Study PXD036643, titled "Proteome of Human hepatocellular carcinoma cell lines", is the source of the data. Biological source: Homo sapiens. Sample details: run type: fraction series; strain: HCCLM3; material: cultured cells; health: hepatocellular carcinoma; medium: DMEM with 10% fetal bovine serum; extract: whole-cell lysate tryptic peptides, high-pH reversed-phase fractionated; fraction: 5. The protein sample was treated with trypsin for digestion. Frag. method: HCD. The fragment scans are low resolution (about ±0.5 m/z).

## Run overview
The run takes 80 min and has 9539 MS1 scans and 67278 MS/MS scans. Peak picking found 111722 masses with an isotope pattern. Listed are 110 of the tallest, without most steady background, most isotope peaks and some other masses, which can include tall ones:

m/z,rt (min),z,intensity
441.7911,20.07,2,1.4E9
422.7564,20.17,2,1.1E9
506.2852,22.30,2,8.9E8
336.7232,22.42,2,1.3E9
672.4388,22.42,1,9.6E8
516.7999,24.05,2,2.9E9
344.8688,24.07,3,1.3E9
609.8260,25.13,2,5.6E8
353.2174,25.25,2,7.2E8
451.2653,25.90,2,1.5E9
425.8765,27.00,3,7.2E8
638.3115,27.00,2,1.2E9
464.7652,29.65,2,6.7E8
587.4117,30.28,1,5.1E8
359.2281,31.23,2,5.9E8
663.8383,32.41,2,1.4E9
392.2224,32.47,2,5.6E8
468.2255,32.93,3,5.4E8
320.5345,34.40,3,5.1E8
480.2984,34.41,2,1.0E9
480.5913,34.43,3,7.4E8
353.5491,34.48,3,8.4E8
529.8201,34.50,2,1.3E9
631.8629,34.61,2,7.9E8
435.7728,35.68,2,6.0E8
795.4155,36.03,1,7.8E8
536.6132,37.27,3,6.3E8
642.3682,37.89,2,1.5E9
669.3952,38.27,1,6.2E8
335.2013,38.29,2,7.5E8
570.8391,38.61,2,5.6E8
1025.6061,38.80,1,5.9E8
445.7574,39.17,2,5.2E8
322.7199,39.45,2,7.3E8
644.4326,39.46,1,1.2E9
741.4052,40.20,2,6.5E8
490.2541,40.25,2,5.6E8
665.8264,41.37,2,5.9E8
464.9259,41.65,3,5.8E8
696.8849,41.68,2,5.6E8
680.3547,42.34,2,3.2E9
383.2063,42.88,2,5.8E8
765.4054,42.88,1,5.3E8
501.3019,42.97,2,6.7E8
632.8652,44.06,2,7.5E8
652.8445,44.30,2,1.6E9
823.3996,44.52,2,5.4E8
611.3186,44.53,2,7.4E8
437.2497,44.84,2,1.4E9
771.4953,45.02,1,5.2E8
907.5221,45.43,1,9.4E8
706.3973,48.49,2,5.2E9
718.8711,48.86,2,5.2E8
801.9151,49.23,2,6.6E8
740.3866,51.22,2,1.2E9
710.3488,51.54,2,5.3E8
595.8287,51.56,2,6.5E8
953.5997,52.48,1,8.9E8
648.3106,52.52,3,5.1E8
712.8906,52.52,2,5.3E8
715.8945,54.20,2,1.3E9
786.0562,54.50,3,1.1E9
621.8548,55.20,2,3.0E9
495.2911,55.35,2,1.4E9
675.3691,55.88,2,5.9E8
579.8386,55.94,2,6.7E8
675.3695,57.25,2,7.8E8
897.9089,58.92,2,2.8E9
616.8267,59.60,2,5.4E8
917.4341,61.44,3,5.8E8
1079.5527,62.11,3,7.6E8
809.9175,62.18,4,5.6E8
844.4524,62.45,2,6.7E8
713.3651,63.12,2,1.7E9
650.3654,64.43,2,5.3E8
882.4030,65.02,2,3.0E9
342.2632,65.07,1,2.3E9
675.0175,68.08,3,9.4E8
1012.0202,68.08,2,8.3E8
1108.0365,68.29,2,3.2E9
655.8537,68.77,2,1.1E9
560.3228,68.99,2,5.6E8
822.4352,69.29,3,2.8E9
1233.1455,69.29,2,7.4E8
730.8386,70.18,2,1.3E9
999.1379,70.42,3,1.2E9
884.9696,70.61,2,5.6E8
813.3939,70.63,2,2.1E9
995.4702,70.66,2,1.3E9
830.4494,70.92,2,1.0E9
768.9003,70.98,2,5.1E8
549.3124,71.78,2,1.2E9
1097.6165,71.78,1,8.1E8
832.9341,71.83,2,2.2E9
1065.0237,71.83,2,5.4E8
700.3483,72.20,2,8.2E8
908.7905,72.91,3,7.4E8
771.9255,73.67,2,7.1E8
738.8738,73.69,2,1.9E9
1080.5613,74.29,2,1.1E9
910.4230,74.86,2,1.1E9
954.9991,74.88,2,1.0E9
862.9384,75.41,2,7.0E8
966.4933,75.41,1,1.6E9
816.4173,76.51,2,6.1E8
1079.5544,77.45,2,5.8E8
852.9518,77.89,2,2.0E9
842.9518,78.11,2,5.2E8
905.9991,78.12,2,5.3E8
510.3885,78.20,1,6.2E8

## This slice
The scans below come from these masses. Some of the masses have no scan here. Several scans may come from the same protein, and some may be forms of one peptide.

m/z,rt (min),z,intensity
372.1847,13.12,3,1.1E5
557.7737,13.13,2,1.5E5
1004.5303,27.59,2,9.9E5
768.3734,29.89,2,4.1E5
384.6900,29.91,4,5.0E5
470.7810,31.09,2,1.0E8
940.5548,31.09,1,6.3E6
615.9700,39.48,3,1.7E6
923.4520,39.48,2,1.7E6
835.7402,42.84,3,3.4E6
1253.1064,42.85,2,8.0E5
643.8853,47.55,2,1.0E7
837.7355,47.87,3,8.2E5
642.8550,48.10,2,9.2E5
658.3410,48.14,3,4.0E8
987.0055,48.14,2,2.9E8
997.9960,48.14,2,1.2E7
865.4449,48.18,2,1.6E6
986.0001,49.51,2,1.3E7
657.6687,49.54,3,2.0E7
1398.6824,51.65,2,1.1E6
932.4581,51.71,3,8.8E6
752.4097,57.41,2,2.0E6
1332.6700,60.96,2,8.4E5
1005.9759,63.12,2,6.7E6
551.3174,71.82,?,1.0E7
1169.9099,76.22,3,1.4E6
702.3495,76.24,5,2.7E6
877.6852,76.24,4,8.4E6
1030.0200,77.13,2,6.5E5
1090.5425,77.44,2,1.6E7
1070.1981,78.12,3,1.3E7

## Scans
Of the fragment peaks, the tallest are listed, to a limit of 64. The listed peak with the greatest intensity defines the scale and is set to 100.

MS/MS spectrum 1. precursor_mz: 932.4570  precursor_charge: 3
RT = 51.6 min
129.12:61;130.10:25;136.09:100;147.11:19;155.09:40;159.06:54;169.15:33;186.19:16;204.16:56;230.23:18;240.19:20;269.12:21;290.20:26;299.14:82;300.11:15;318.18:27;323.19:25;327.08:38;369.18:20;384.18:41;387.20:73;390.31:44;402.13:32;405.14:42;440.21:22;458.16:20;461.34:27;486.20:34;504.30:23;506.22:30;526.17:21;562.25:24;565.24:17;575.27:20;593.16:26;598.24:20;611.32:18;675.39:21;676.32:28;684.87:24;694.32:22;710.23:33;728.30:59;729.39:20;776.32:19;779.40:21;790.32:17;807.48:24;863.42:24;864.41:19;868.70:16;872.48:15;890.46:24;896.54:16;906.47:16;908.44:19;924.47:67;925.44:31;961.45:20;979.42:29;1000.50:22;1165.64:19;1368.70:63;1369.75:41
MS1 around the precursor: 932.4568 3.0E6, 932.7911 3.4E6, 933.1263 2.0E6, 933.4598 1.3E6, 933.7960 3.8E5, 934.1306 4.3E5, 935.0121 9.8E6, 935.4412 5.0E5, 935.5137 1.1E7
Peaks accounted for:
immonium Y	136.09
a2	299.14
b8	924.47
y13	1368.70
y1-H2O	129.12
b6	728.30
y2	204.16
immonium W	159.06
y3	390.31
y13 iso1	1369.75
b3	384.18
b2	327.08
b8 iso1	925.44
y4	461.34
y5	562.25
b7-H2O	807.48
y8	863.42
y13++	684.87
y9	1000.50
b22+++	779.40
y6	675.39
b6 iso1	729.39
y1	147.11
y7	776.32
y10++	565.24
y2-H2O	186.19
b8-H2O	906.47
Candidate peptides:
* YYGTKDPVPGYSVPAAEHSTITAWGK (prob. 0.99)
From: Nicotinamide phosphoribosyltransferase (NAMPT, P43490)

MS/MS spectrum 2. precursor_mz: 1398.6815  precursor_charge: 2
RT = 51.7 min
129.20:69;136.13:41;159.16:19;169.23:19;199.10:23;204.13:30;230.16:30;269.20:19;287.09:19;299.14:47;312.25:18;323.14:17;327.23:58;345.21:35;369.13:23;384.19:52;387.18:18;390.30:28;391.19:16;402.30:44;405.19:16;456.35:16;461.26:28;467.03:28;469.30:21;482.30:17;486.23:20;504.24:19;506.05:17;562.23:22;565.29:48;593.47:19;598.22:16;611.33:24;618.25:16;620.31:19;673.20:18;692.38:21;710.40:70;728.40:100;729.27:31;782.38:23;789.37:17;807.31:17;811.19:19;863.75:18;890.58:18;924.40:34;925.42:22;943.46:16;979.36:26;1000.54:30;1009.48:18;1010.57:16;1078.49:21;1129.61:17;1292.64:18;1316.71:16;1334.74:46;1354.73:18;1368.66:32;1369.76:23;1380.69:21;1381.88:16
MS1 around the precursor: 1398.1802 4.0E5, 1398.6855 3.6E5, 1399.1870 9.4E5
Peaks accounted for:
b6	728.40
b6-H2O	710.40
y1-H2O	129.20
b2	327.23
b3	384.19
a2	299.14
b8	924.40
y13	1368.66
b6 iso1	729.27
y9	1000.54
y2	204.13
y3	390.30
y4	461.26
y13 iso1	1369.76
y5	562.23
b8 iso1	925.42
b10	1078.49
immonium W	159.16
y10	1129.61
b7-H2O	807.31
y25++	1316.71
Candidate peptides:
* YYGTKDPVPGYSVPAAEHSTITAWGK via the M+1 peak (prob. 0.99)
From: Nicotinamide phosphoribosyltransferase (NAMPT, P43490)

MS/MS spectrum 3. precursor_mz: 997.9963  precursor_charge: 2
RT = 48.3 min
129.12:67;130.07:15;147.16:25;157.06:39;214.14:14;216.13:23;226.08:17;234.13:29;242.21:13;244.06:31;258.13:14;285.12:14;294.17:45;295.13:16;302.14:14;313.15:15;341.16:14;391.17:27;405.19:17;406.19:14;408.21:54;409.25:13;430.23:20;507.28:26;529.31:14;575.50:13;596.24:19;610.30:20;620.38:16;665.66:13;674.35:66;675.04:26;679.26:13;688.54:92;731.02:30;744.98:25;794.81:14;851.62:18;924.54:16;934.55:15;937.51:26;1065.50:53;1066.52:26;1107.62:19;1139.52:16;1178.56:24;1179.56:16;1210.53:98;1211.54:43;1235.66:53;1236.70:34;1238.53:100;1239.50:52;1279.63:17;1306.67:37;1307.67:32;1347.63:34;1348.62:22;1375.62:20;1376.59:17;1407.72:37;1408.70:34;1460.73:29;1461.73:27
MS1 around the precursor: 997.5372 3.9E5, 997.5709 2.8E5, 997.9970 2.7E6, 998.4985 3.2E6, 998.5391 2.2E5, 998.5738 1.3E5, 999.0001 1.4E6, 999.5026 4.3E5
Peaks accounted for: no ion series assigned
Candidate peptides: not identified

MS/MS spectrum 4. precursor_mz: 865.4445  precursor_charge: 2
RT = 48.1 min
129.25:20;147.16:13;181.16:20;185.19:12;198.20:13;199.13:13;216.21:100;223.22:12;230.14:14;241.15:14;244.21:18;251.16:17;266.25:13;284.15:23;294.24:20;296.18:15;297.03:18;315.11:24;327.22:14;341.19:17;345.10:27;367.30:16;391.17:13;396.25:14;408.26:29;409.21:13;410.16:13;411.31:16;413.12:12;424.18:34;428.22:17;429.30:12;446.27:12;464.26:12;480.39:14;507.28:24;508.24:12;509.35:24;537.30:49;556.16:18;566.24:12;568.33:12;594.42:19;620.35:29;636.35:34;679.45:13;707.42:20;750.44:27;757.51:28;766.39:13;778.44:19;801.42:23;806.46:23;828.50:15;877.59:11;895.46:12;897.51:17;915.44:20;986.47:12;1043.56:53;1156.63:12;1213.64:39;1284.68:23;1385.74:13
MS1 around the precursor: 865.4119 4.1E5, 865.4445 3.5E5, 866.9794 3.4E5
Peaks accounted for:
b2	216.21
y10	1043.56
y12	1213.64
y3	408.26
y5	620.35
y6	757.51
b3	345.10
y4	507.28
y13	1284.68
y8	915.44
y2	294.24
b6-H2O	556.16
y8-H2O	897.51
b4-H2O	428.22
y7	828.50
y3-NH3	391.17
b2-NH3	199.13
y14	1385.74
y1	147.16
y11	1156.63
b4	446.27
y9	986.47
Candidate peptides:
* SQETAGIGASAHLVNFK (prob. 0.99)
From: Nicotinamide phosphoribosyltransferase (NAMPT, P43490)

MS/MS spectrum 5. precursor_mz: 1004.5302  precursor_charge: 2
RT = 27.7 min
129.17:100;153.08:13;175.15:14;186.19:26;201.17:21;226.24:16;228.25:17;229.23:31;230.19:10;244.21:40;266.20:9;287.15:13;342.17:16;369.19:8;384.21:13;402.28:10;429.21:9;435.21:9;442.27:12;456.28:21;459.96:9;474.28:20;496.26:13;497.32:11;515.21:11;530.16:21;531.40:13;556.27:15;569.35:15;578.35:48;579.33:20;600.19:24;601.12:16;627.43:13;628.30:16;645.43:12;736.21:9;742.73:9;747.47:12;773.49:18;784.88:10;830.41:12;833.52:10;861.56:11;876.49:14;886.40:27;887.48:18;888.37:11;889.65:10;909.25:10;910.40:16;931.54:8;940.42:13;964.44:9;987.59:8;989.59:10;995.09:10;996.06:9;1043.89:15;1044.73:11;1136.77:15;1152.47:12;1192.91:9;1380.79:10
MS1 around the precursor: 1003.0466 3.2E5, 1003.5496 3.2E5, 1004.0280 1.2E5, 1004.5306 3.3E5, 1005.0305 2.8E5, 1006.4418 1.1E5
Peaks accounted for: no ion series assigned
Candidate peptides: no reliable match

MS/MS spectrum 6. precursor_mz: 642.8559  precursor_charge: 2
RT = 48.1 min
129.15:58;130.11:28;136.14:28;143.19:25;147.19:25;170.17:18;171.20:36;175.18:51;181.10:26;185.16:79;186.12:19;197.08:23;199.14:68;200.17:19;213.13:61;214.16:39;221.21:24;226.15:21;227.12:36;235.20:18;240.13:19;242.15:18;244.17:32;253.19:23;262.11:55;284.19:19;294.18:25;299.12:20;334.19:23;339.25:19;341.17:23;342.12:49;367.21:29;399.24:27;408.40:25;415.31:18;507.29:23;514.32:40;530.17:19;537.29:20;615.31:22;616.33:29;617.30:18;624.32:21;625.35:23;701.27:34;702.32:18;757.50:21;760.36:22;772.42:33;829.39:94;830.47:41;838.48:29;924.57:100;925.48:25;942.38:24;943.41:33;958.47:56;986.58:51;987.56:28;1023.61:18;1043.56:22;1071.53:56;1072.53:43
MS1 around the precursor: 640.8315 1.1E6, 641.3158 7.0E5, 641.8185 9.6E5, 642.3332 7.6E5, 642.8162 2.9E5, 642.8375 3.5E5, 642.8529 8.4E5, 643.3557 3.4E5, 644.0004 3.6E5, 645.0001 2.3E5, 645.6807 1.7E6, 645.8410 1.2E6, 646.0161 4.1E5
Relative to scan 4, the neutral mass is about 445.18 Da lighter. The peaks in common include that scan's y1, y2, y3, y4, y6, y9 and y10.
Peaks accounted for:
b2	129.15
y9	986.58
y9 iso1	987.56
y3	408.40
y1	147.19
y2	294.18
y4	507.29
y10	1043.56
b9-H2O	760.36
y6	757.50
b4	299.12
b3	242.15
Candidate peptides:
* AGIGASAHLVNFK (prob. 0.85)
From: Nicotinamide phosphoribosyltransferase (NAMPT, P43490)

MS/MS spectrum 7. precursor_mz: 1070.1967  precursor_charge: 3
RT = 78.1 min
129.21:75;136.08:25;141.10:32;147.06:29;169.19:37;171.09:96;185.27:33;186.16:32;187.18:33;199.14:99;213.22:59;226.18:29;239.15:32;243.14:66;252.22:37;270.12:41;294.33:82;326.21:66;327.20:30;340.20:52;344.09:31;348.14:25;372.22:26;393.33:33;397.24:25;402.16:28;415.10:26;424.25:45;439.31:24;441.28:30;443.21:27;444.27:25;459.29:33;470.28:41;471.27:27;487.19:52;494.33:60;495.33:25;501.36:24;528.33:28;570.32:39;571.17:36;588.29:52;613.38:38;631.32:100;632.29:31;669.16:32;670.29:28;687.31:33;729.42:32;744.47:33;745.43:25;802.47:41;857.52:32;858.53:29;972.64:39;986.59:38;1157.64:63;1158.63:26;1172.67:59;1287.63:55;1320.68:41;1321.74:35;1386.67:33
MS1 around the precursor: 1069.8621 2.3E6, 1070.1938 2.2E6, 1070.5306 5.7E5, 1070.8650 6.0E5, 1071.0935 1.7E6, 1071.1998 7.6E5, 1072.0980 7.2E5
Peaks accounted for:
y5	631.32
b2	199.14
a2	171.09
y2	294.33
y10	1157.64
y4	494.33
b6	588.29
b3	270.12
y11	1320.68
b6-H2O	570.32
y8	972.64
y11 iso1	1321.74
y3	393.33
b7	687.31
y6	744.47
y7	857.52
y5 iso1	632.29
b5	441.28
y1	147.06
y10 iso1	1158.63
y4 iso1	495.33
immonium Y	136.08
Candidate peptides:
* TPAGNFVTLEEGKGDLEEYGQDLLHTVFK via the M+1 peak (prob. 0.90)
From: Nicotinamide phosphoribosyltransferase (NAMPT, P43490)

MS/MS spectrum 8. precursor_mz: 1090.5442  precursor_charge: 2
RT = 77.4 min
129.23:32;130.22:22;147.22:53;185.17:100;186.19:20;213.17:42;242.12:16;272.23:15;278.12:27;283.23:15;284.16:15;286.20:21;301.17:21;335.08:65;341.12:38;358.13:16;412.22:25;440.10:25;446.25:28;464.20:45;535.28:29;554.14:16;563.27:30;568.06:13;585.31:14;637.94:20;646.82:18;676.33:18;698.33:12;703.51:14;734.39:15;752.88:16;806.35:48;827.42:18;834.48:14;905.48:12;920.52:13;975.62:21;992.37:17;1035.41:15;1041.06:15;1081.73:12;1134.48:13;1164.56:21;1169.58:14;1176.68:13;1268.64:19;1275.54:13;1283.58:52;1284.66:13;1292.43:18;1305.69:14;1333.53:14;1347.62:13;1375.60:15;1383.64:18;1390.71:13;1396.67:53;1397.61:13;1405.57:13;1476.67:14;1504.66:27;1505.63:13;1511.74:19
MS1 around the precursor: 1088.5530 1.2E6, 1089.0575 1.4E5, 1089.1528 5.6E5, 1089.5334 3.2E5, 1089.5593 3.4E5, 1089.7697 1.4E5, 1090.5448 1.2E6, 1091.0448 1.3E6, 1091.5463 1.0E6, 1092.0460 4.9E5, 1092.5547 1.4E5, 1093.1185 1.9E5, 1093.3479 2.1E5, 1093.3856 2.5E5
Peaks accounted for: no ion series assigned
Candidate peptides: unassigned

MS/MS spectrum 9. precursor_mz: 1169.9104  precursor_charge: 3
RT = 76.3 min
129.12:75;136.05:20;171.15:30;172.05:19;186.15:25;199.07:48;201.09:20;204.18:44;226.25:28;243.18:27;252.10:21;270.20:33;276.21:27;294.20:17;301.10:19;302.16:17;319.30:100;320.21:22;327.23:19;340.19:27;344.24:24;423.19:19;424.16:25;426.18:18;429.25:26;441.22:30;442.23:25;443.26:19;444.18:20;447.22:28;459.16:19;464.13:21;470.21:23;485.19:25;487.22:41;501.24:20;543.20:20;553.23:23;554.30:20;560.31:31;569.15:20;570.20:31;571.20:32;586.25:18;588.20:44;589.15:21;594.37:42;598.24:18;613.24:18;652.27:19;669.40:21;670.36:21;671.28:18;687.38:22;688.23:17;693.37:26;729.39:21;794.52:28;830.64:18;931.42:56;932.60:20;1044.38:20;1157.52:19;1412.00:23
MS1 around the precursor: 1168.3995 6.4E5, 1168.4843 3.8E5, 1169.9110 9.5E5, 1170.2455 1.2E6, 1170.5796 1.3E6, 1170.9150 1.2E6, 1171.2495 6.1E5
Peaks accounted for:
y3	319.30
y1-H2O	129.12
y8	931.42
b2	199.07
y2	204.18
b6	588.20
y5	594.37
b3	270.20
b6-H2O	570.20
a6	560.31
a2	171.15
b5	441.22
y4	447.22
y7	794.52
y4-H2O	429.25
y6	693.37
y2-H2O	186.15
b5-NH3	424.16
b7	687.38
b7-H2O	669.40
b3-H2O	252.10
y13++	729.39
b6 iso1	589.15
y8 iso1	932.60
immonium Y	136.05
b5-H2O	423.19
b4	327.23
Candidate peptides:
* TPAGNFVTLEEGKGDLEEYGQDLLHTVFKN[+0.9840]GK (prob. 0.98)
From: Nicotinamide phosphoribosyltransferase (NAMPT, P43490)

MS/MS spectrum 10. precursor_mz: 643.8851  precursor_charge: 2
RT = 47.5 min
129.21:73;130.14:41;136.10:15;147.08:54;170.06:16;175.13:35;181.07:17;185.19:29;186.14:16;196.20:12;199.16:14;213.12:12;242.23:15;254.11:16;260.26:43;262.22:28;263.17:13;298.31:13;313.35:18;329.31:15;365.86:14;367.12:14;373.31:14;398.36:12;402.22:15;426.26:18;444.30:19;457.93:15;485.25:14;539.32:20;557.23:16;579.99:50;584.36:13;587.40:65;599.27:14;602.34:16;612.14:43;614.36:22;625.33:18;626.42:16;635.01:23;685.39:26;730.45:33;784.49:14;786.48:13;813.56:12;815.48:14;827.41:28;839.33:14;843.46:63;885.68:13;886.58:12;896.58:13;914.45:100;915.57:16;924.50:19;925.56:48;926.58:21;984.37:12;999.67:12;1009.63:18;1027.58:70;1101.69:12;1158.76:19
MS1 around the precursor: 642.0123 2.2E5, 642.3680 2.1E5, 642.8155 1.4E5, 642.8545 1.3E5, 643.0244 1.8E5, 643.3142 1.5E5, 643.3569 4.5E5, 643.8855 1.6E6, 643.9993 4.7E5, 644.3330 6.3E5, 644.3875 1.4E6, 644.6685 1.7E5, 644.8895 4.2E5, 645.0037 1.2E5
Peaks accounted for:
b10	914.45
y1-H2O	129.21
b11	1027.58
b9	843.46
y1	147.08
y12++	579.99
y2	260.26
b8	730.45
y7	685.39
precursor-H2O++	635.01
y6	614.36
y5-H2O	539.32
y4	444.30
y12	1158.76
y4-H2O	426.26
b11-H2O	1009.63
b10 iso1	915.57
y5	557.23
b6	602.34
b4	402.22
y2-H2O	242.23
y3	373.31
y8	784.49
b5-H2O	485.25
b6-H2O	584.36
b10-H2O	896.58
y9	885.68
y11	1101.69
Candidate peptides:
* KGTDTVAGLALIK (prob. 0.99)
From: Nicotinamide phosphoribosyltransferase (NAMPT, P43490)

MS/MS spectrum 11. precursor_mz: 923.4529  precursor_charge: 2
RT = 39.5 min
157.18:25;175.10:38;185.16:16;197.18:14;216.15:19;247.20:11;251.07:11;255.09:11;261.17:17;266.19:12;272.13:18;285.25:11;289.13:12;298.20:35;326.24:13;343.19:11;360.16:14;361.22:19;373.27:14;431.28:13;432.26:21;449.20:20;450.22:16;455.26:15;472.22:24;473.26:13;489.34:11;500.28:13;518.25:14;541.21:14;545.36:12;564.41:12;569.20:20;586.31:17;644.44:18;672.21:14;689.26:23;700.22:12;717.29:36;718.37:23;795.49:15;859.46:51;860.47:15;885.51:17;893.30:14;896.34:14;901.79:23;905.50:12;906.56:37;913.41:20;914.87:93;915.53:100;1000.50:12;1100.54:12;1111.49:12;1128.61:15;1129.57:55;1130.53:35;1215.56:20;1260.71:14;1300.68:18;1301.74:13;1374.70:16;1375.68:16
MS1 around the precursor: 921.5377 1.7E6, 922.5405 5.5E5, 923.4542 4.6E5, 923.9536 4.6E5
Peaks accounted for:
precursor-H2O++	914.87
y10	1129.57
y1	175.10
b5	717.29
y10 iso1	1130.53
y1-H2O	157.18
b3	472.22
a5	689.26
y6	718.37
b7	913.41
b10	1215.56
b4-NH3	569.20
y2-NH3	272.13
a11	1300.68
b4	586.31
y12 iso1	1375.68
y12	1374.70
b3-NH3	455.26
b9	1128.61
b7-NH3	896.34
y4	518.25
y11	1260.71
y4-H2O	500.28
b2-NH3	326.24
b8	1000.50
y2	289.13
b9-NH3	1111.49
a9	1100.54
b5-NH3	700.22
b2	343.19
Candidate peptides:
* RWENMPVSQSLQTNR (prob. 0.99)
From: Vacuolar protein-sorting-associated protein 36 (VPS36, Q86VN1)

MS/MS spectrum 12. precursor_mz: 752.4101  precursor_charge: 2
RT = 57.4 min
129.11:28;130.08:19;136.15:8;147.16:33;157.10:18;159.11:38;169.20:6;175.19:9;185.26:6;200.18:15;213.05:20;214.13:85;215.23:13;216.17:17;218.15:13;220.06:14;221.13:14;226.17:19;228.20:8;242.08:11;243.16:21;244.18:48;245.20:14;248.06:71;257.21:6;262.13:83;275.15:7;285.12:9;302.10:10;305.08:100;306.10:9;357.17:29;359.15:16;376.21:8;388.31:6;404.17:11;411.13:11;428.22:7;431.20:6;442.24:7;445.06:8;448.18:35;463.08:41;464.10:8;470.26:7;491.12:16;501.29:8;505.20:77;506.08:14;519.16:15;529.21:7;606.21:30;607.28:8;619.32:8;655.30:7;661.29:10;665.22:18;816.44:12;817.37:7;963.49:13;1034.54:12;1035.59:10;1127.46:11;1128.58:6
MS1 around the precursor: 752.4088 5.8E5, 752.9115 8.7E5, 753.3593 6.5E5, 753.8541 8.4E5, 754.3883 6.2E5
Peaks accounted for:
y1	147.16
b3	357.17
y1-H2O	129.11
b2	243.16
y10	963.49
y11	1034.54
y9	816.44
y11 iso1	1035.59
y4	501.29
y7-NH3	655.30
y9 iso1	817.37
a4	442.24
y2	275.15
b4	470.26
y2-H2O	257.21
y3	388.31
Candidate peptides:
* IENIAFGSGGGLLQK (prob. 0.90)
From: Nicotinamide phosphoribosyltransferase (NAMPT, P43490)

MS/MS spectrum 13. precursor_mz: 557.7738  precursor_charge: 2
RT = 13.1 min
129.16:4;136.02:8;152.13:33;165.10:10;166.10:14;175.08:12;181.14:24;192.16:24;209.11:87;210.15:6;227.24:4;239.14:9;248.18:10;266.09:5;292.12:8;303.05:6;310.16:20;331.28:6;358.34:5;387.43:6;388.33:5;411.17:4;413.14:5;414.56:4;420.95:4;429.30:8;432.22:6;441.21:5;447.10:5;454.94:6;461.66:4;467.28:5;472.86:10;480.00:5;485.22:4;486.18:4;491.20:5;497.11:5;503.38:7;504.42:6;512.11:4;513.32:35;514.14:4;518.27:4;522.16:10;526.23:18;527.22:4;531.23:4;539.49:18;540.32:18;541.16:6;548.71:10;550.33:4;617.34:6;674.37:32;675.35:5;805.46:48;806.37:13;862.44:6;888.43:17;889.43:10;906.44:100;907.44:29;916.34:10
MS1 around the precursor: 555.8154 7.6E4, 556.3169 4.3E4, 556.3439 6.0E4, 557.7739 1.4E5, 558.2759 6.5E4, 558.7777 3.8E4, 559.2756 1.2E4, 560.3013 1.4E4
Peaks accounted for:
y9	906.44
b2	209.11
y8	805.46
y10-H2O++	513.32
y7	674.37
y9 iso1	907.44
a2	181.14
b3	310.16
y9-H2O	888.43
y8 iso1	806.37
y1	175.08
precursor-H2O++	548.71
y10++	522.16
b3-H2O	292.12
y5	503.38
y6	617.34
y4	432.22
y3	331.28
b4	441.21
y7 iso1	675.35
a4	413.14
y5-NH3	486.18
y5-H2O	485.22
Candidate peptides:
* AHTMGNATVGR (prob. 0.99)
From: Lamina-associated polypeptide 2, isoform alpha (TMPO, P42166)

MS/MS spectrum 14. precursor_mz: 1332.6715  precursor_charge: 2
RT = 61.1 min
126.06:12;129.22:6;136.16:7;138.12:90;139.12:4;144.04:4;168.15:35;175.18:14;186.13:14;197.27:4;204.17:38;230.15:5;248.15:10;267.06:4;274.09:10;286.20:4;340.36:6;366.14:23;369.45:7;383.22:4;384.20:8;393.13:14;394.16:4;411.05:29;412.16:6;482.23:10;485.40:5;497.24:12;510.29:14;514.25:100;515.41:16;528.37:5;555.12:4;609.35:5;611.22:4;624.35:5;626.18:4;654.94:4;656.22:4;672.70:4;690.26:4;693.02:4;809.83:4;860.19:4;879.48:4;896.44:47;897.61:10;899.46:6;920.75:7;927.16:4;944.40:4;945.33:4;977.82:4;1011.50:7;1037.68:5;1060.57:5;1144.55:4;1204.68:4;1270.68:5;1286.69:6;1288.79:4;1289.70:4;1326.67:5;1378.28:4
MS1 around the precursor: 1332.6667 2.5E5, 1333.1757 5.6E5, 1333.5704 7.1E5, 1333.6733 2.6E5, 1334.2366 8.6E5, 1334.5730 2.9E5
Peaks accounted for:
y4	514.25
y8	896.44
b3	411.05
y4 iso1	515.41
y1	175.18
b4	510.29
b3-H2O	393.13
y4-NH3	497.24
a4	482.23
b2	248.15
y8 iso1	897.61
y9	1011.50
immonium Y	136.16
b3 iso1	412.16
y11	1286.69
b5	609.35
b2-H2O	230.15
b3-H2O iso1	394.16
y2-NH3	286.20
y8-NH3	879.48
a3	383.22
y5-H2O	611.22
Candidate peptides:
* C[+57.0215]SYVVTN[+0.9840]GLGINVFKDPVADPNKR (prob. 0.95)
From: Nicotinamide phosphoribosyltransferase (NAMPT, P43490)

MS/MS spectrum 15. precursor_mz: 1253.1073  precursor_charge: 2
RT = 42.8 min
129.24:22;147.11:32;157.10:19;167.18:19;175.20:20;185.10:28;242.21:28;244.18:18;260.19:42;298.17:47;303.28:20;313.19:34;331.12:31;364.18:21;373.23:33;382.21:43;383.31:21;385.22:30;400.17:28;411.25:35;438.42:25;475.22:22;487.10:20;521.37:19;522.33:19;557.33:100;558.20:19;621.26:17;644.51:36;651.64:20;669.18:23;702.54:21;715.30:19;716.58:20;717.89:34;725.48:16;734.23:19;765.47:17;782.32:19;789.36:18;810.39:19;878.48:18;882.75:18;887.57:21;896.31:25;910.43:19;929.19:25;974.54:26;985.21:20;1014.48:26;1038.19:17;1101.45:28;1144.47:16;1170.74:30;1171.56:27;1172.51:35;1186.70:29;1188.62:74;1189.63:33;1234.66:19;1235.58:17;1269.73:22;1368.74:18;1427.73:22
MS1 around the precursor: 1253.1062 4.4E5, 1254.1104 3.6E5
Peaks accounted for:
y5	557.33
y2	260.19
y6	644.51
b12	1172.51
y3	373.23
y1 or a2	147.11
b4-H2O	331.12
y12	1186.70
b11	1101.45
y2-H2O	242.21
y10	974.54
b10	1014.48
y9	887.57
b2	175.20
b2-H2O	157.10
y7	715.30
y5 iso1	558.20
b3-H2O	244.18
a12	1144.47
Candidate peptides:
* SSSSSSQPEHSAM[+15.9949]LVSTAASPSLIK (prob. 0.99)
From: Lamina-associated polypeptide 2, isoform alpha (TMPO, P42166)

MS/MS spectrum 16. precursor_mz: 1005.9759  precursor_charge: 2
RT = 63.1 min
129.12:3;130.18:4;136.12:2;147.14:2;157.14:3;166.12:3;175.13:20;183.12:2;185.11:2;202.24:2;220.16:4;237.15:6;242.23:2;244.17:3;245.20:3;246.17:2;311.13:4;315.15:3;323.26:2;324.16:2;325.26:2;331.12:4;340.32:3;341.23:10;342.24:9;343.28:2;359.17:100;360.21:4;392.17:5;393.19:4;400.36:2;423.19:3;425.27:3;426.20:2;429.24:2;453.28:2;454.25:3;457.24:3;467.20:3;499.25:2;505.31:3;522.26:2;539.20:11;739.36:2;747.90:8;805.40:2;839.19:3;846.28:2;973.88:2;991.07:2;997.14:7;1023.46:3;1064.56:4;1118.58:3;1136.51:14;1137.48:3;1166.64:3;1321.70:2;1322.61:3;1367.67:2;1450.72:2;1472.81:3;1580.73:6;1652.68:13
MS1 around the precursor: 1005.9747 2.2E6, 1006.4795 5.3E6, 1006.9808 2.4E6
Peaks accounted for:
y3	359.17
y1	175.13
b16	1652.68
b5	539.20
y3-H2O	341.23
precursor-H2O++	997.14
y3 iso1	360.21
b3	331.12
y1-H2O	157.14
y2-NH3	245.20
b11	1137.48
y2-H2O	244.17
y14	1472.81
y4-NH3	457.24
b7	739.36
b5-NH3	522.26
b2-H2O	185.11
b14	1450.72
y15++	805.40
Candidate peptides:
* AMQADISQAAQILSSDPSR with a sodium ion in place of a proton (+21.982 Da); the site is not settled (prob. 0.40)
From: Lamina-associated polypeptide 2, isoform alpha (TMPO, P42166), if the peptide is right

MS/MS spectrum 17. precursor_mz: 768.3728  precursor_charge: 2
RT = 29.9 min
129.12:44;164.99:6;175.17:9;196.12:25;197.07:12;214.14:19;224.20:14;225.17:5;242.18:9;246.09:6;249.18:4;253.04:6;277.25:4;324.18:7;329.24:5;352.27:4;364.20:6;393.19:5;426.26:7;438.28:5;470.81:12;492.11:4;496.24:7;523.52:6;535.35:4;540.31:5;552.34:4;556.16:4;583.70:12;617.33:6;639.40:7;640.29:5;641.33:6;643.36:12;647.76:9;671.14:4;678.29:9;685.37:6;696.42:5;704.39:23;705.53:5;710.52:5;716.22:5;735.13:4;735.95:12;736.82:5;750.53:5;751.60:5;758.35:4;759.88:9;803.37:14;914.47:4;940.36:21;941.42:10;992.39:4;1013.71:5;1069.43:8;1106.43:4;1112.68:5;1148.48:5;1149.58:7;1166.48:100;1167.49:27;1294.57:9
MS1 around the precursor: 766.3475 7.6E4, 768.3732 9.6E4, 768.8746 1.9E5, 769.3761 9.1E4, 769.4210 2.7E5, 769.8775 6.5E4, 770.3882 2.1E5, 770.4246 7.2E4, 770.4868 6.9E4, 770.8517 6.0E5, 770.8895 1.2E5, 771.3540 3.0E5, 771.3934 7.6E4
Peaks accounted for:
y9	1166.48
y9 iso1	1167.49
y11++	704.39
y7	940.36
a2	214.14
b2-H2O	224.20
y6	803.37
y5	643.36
y9++	583.70
y7++	470.81
y7 iso1	941.42
y1	175.17
y10++	647.76
y10	1294.57
b2	242.18
y8	1069.43
y4	496.24
y9-H2O	1148.48
y8++	535.35
b3-H2O	352.27
Candidate peptides:
* QLKPEHC[+57.0215]FSSFR (prob. 0.99)
From: Ankyrin repeat and BTB/POZ domain-containing protein 2 (ABTB2, Q8N961)

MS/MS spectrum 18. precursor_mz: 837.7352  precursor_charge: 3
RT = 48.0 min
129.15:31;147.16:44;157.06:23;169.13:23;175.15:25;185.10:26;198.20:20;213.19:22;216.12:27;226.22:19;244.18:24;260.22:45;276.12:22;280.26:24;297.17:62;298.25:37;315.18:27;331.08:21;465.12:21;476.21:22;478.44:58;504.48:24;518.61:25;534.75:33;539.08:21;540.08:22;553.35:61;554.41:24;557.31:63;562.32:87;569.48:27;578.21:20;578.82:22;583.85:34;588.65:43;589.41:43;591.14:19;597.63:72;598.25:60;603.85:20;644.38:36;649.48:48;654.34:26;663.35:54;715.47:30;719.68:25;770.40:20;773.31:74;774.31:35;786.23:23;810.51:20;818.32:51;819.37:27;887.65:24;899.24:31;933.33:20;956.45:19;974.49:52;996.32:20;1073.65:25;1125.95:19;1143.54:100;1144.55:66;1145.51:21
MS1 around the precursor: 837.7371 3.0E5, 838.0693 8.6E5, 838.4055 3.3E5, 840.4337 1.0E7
Relative to scan 15, this peptide measures about 5.98 Da heavier. Shared peaks include that scan's y2, y5, y6, y7 and y10.
Peaks accounted for:
b11++	562.32
b12++	597.63
y5	557.31
b13++	663.35
y10	974.49
y2	260.22
y1	147.16
y17+++ or b12-H2O++	588.65
y6	644.38
y1-H2O	129.15
b9 or b18++	899.24
y7	715.47
b13-H2O++	654.34
b10++	518.61
y11	1073.65
b2 or b4++	175.15
b14++	719.68
b2-H2O	157.06
b4-H2O	331.08
y10-H2O	956.45
Candidate peptides:
* SSSSSSQPEHSAMLVSTAASPSLIK + a sodium ion in place of a proton (+21.982 Da) (site open) (prob. 0.90)
From: Lamina-associated polypeptide 2, isoform alpha (TMPO, P42166)

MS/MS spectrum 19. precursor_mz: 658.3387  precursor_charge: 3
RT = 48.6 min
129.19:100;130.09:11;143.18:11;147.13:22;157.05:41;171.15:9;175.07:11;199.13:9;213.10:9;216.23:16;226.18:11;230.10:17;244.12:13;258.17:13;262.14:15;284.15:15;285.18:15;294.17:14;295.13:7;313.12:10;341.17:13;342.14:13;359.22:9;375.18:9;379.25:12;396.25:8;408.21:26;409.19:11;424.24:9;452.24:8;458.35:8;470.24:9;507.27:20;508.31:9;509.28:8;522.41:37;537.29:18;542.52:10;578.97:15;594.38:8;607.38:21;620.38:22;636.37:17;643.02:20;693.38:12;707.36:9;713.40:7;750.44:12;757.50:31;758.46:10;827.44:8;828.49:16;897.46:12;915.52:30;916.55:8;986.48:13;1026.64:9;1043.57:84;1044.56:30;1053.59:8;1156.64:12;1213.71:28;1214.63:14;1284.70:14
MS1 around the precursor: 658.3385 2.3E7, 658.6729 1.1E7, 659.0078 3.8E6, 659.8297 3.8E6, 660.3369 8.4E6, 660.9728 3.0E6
Relative to scan 4, the neutral mass is about 243.12 Da heavier. Recurring here: that scan's y6, y7, y8, y9, y10, y11, y12 and y13.
Peaks accounted for:
a2 or y1-H2O	129.19
y10	1043.57
b2	157.05
y10++	522.41
y6	757.50
y10 iso1	1044.56
y8	915.52
y12	1213.71
y3	408.21
y5	620.38
y1	147.13
y12++	607.38
y13++	643.02
y4	507.27
y7	828.49
a3	216.23
y11++	578.97
y2	294.17
y13	1284.70
y12 iso1	1214.63
y9	986.48
b3	244.12
y6++	379.25
y8-H2O	897.46
y14++	693.38
y11	1156.64
b3-H2O	226.18
b4-H2O	313.12
y6 iso1	758.46
y8++	458.35
y8 iso1	916.55
Candidate peptides:
* GVSSQETAGIGASAHLVNFK (prob. 0.99)
From: Nicotinamide phosphoribosyltransferase (NAMPT, P43490)

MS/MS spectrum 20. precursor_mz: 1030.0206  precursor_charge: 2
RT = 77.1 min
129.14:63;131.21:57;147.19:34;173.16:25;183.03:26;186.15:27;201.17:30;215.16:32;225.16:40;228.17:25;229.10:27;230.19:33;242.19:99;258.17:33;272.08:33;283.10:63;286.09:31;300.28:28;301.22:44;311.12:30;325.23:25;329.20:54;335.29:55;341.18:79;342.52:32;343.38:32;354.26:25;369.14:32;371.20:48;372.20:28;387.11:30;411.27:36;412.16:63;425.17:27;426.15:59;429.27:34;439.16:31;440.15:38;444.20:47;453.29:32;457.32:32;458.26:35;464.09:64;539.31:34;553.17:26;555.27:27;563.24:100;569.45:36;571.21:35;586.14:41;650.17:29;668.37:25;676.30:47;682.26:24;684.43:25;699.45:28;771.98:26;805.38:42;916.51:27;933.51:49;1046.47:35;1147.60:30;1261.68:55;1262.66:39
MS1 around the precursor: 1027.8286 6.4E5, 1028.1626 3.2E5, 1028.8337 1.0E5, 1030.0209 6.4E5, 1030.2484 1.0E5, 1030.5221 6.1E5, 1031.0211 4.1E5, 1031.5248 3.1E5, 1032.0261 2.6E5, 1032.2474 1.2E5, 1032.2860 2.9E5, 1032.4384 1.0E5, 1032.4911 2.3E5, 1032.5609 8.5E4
Peaks accounted for:
y5	563.24
b2	242.19
y4	464.09
y1-H2O	129.14
y11	1261.68
y3	335.29
y8	933.51
y6	676.30
y7	805.38
b2-NH3	225.16
y11 iso1	1262.66
y9	1046.47
y1	147.19
b5-H2O	453.29
y10	1147.60
y8-NH3	916.51
b6-NH3	553.17
b7-NH3	668.37
Candidate peptides:
* IQGDGVDINTLQEIVEGMK (prob. 0.99)
From: Nicotinamide phosphoribosyltransferase (NAMPT, P43490)

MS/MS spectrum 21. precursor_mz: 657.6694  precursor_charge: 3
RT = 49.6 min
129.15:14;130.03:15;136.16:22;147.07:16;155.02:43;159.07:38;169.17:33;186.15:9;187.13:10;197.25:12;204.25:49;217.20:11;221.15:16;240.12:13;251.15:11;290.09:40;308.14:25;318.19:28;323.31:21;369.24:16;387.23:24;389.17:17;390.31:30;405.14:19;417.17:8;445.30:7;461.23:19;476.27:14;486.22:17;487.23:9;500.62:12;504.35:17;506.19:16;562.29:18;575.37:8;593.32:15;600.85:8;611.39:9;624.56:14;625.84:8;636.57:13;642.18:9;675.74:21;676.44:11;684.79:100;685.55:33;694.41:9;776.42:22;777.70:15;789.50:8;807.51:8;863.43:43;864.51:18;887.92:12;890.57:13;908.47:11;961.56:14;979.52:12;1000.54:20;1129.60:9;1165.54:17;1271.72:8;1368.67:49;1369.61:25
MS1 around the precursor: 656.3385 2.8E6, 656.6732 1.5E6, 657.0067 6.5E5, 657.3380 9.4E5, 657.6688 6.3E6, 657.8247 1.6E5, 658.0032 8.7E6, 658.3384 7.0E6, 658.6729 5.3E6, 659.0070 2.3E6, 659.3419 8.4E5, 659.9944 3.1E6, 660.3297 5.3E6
Compared with scan 1, the neutral mass is about 824.36 Da lighter. Shared peaks include that scan's y3, y4, y5, y7, y8, y9, y13 and y13++.
Peaks accounted for:
y13++	684.79
y2	204.25
y13	1368.67
y8	863.43
immonium W	159.07
a2	169.17
y3	390.31
y13 iso1	1369.61
y7	776.42
immonium Y	136.16
y9	1000.54
y4	461.23
y5	562.29
y8 iso1	864.51
a4 or y7++	389.17
b5-H2O or b10++	486.22
b5	504.35
y1	147.07
y1-H2O	129.15
a5	476.27
y12++	636.57
y17++	887.92
b2	197.25
y9++	500.62
y2-NH3	187.13
y10	1129.60
y2-H2O	186.15
a6	575.37
y11++	600.85
y12	1271.72
b4	417.17
Candidate peptides:
* VPGYSVPAAEHSTITAWGK (prob. 0.99)
From: Nicotinamide phosphoribosyltransferase (NAMPT, P43490)

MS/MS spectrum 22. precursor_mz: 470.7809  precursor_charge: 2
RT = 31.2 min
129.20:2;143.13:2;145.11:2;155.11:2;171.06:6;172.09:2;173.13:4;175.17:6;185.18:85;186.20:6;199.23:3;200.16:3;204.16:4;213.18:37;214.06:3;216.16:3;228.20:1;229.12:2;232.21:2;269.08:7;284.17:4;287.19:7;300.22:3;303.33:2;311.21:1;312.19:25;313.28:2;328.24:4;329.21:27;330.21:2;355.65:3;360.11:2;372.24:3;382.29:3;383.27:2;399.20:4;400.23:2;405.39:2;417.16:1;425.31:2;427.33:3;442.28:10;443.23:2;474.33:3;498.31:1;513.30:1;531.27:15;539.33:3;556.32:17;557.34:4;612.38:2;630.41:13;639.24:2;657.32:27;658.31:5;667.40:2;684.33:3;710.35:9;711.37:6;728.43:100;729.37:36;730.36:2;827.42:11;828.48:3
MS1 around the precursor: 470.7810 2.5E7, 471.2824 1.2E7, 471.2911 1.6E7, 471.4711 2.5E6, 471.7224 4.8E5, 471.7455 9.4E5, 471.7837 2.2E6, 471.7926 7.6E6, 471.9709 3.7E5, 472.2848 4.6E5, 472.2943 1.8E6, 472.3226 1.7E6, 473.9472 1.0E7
Peaks accounted for:
y7	728.43
a2	185.18
b2	213.18
y7 iso1	729.37
y3	329.21
y6	657.32
y3-NH3	312.19
y5	556.32
y8	827.42
y4	442.28
y7-H2O	710.35
y1	175.17
y6 iso1	658.31
y5 iso1	557.34
b3	284.17
y5-NH3	539.33
y8 iso1	828.48
y4-NH3	425.31
y4 iso1	443.23
b6	612.38
Candidate peptides:
* LVATNLPGR (prob. 0.99)
From: Lamina-associated polypeptide 2, isoform alpha (TMPO, P42166)

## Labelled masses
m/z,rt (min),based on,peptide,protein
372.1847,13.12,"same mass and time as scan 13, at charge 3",AHTMGNATVGR,TMPO
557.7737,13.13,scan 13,AHTMGNATVGR,TMPO
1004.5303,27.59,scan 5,unknown,-
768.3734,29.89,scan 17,QLKPEHC[+57.0215]FSSFR,ABTB2
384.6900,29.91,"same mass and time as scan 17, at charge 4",QLKPEHC[+57.0215]FSSFR,ABTB2
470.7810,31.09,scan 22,LVATNLPGR,TMPO
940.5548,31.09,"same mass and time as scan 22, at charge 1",LVATNLPGR,TMPO
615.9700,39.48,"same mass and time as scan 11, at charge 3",RWENMPVSQSLQTNR,VPS36
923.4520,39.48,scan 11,RWENMPVSQSLQTNR,VPS36
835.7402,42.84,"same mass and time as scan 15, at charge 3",SSSSSSQPEHSAM[+15.9949]LVSTAASPSLIK,TMPO
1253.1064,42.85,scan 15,SSSSSSQPEHSAM[+15.9949]LVSTAASPSLIK,TMPO
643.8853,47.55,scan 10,KGTDTVAGLALIK,NAMPT
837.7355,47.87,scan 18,SSSSSSQPEHSAMLVSTAASPSLIK with a sodium ion in place of a proton (+21.982 Da) (unlocalised),TMPO
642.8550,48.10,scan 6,AGIGASAHLVNFK,NAMPT
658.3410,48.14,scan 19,GVSSQETAGIGASAHLVNFK,NAMPT
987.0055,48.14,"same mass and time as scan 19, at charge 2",GVSSQETAGIGASAHLVNFK,NAMPT
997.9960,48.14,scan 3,unknown,-
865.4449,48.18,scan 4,SQETAGIGASAHLVNFK,NAMPT
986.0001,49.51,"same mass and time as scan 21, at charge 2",VPGYSVPAAEHSTITAWGK,NAMPT
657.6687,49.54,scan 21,VPGYSVPAAEHSTITAWGK,NAMPT
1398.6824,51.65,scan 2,YYGTKDPVPGYSVPAAEHSTITAWGK via the M+1 peak,NAMPT
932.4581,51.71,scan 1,YYGTKDPVPGYSVPAAEHSTITAWGK,NAMPT
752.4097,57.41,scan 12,IENIAFGSGGGLLQK,NAMPT
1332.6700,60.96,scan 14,C[+57.0215]SYVVTN[+0.9840]GLGINVFKDPVADPNKR,NAMPT
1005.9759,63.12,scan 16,"AMQADISQAAQILSSDPSR, carrying a sodium ion in place of a proton (+21.982 Da) at an undetermined site (only a guess)","TMPO, if the peptide is right"
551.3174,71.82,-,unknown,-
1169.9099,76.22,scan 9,TPAGNFVTLEEGKGDLEEYGQDLLHTVFKN[+0.9840]GK,NAMPT
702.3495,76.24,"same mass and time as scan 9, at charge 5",TPAGNFVTLEEGKGDLEEYGQDLLHTVFKN[+0.9840]GK,NAMPT
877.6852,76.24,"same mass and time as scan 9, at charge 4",TPAGNFVTLEEGKGDLEEYGQDLLHTVFKN[+0.9840]GK,NAMPT
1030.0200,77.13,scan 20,IQGDGVDINTLQEIVEGMK,NAMPT
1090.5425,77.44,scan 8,unknown,-
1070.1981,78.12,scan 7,TPAGNFVTLEEGKGDLEEYGQDLLHTVFK via the M+1 peak,NAMPT

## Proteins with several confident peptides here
- Scans 1, 2, 4, 6, 7, 9, 10, 12, 14, 19, 20 and 21: 11 peptides of Nicotinamide phosphoribosyltransferase (NAMPT, P43490). These scans cover residues 197-228, 230-255, 351-369, 375-389, 401-424 and 435-466 of its 491 residues.
- Scans 13, 15, 18 and 22: 3 peptides of Lamina-associated polypeptide 2, isoform alpha (TMPO, P42166). These scans cover residues 256-264, 291-315 and 640-650 of its 694 residues. Scan 16 may belong here too.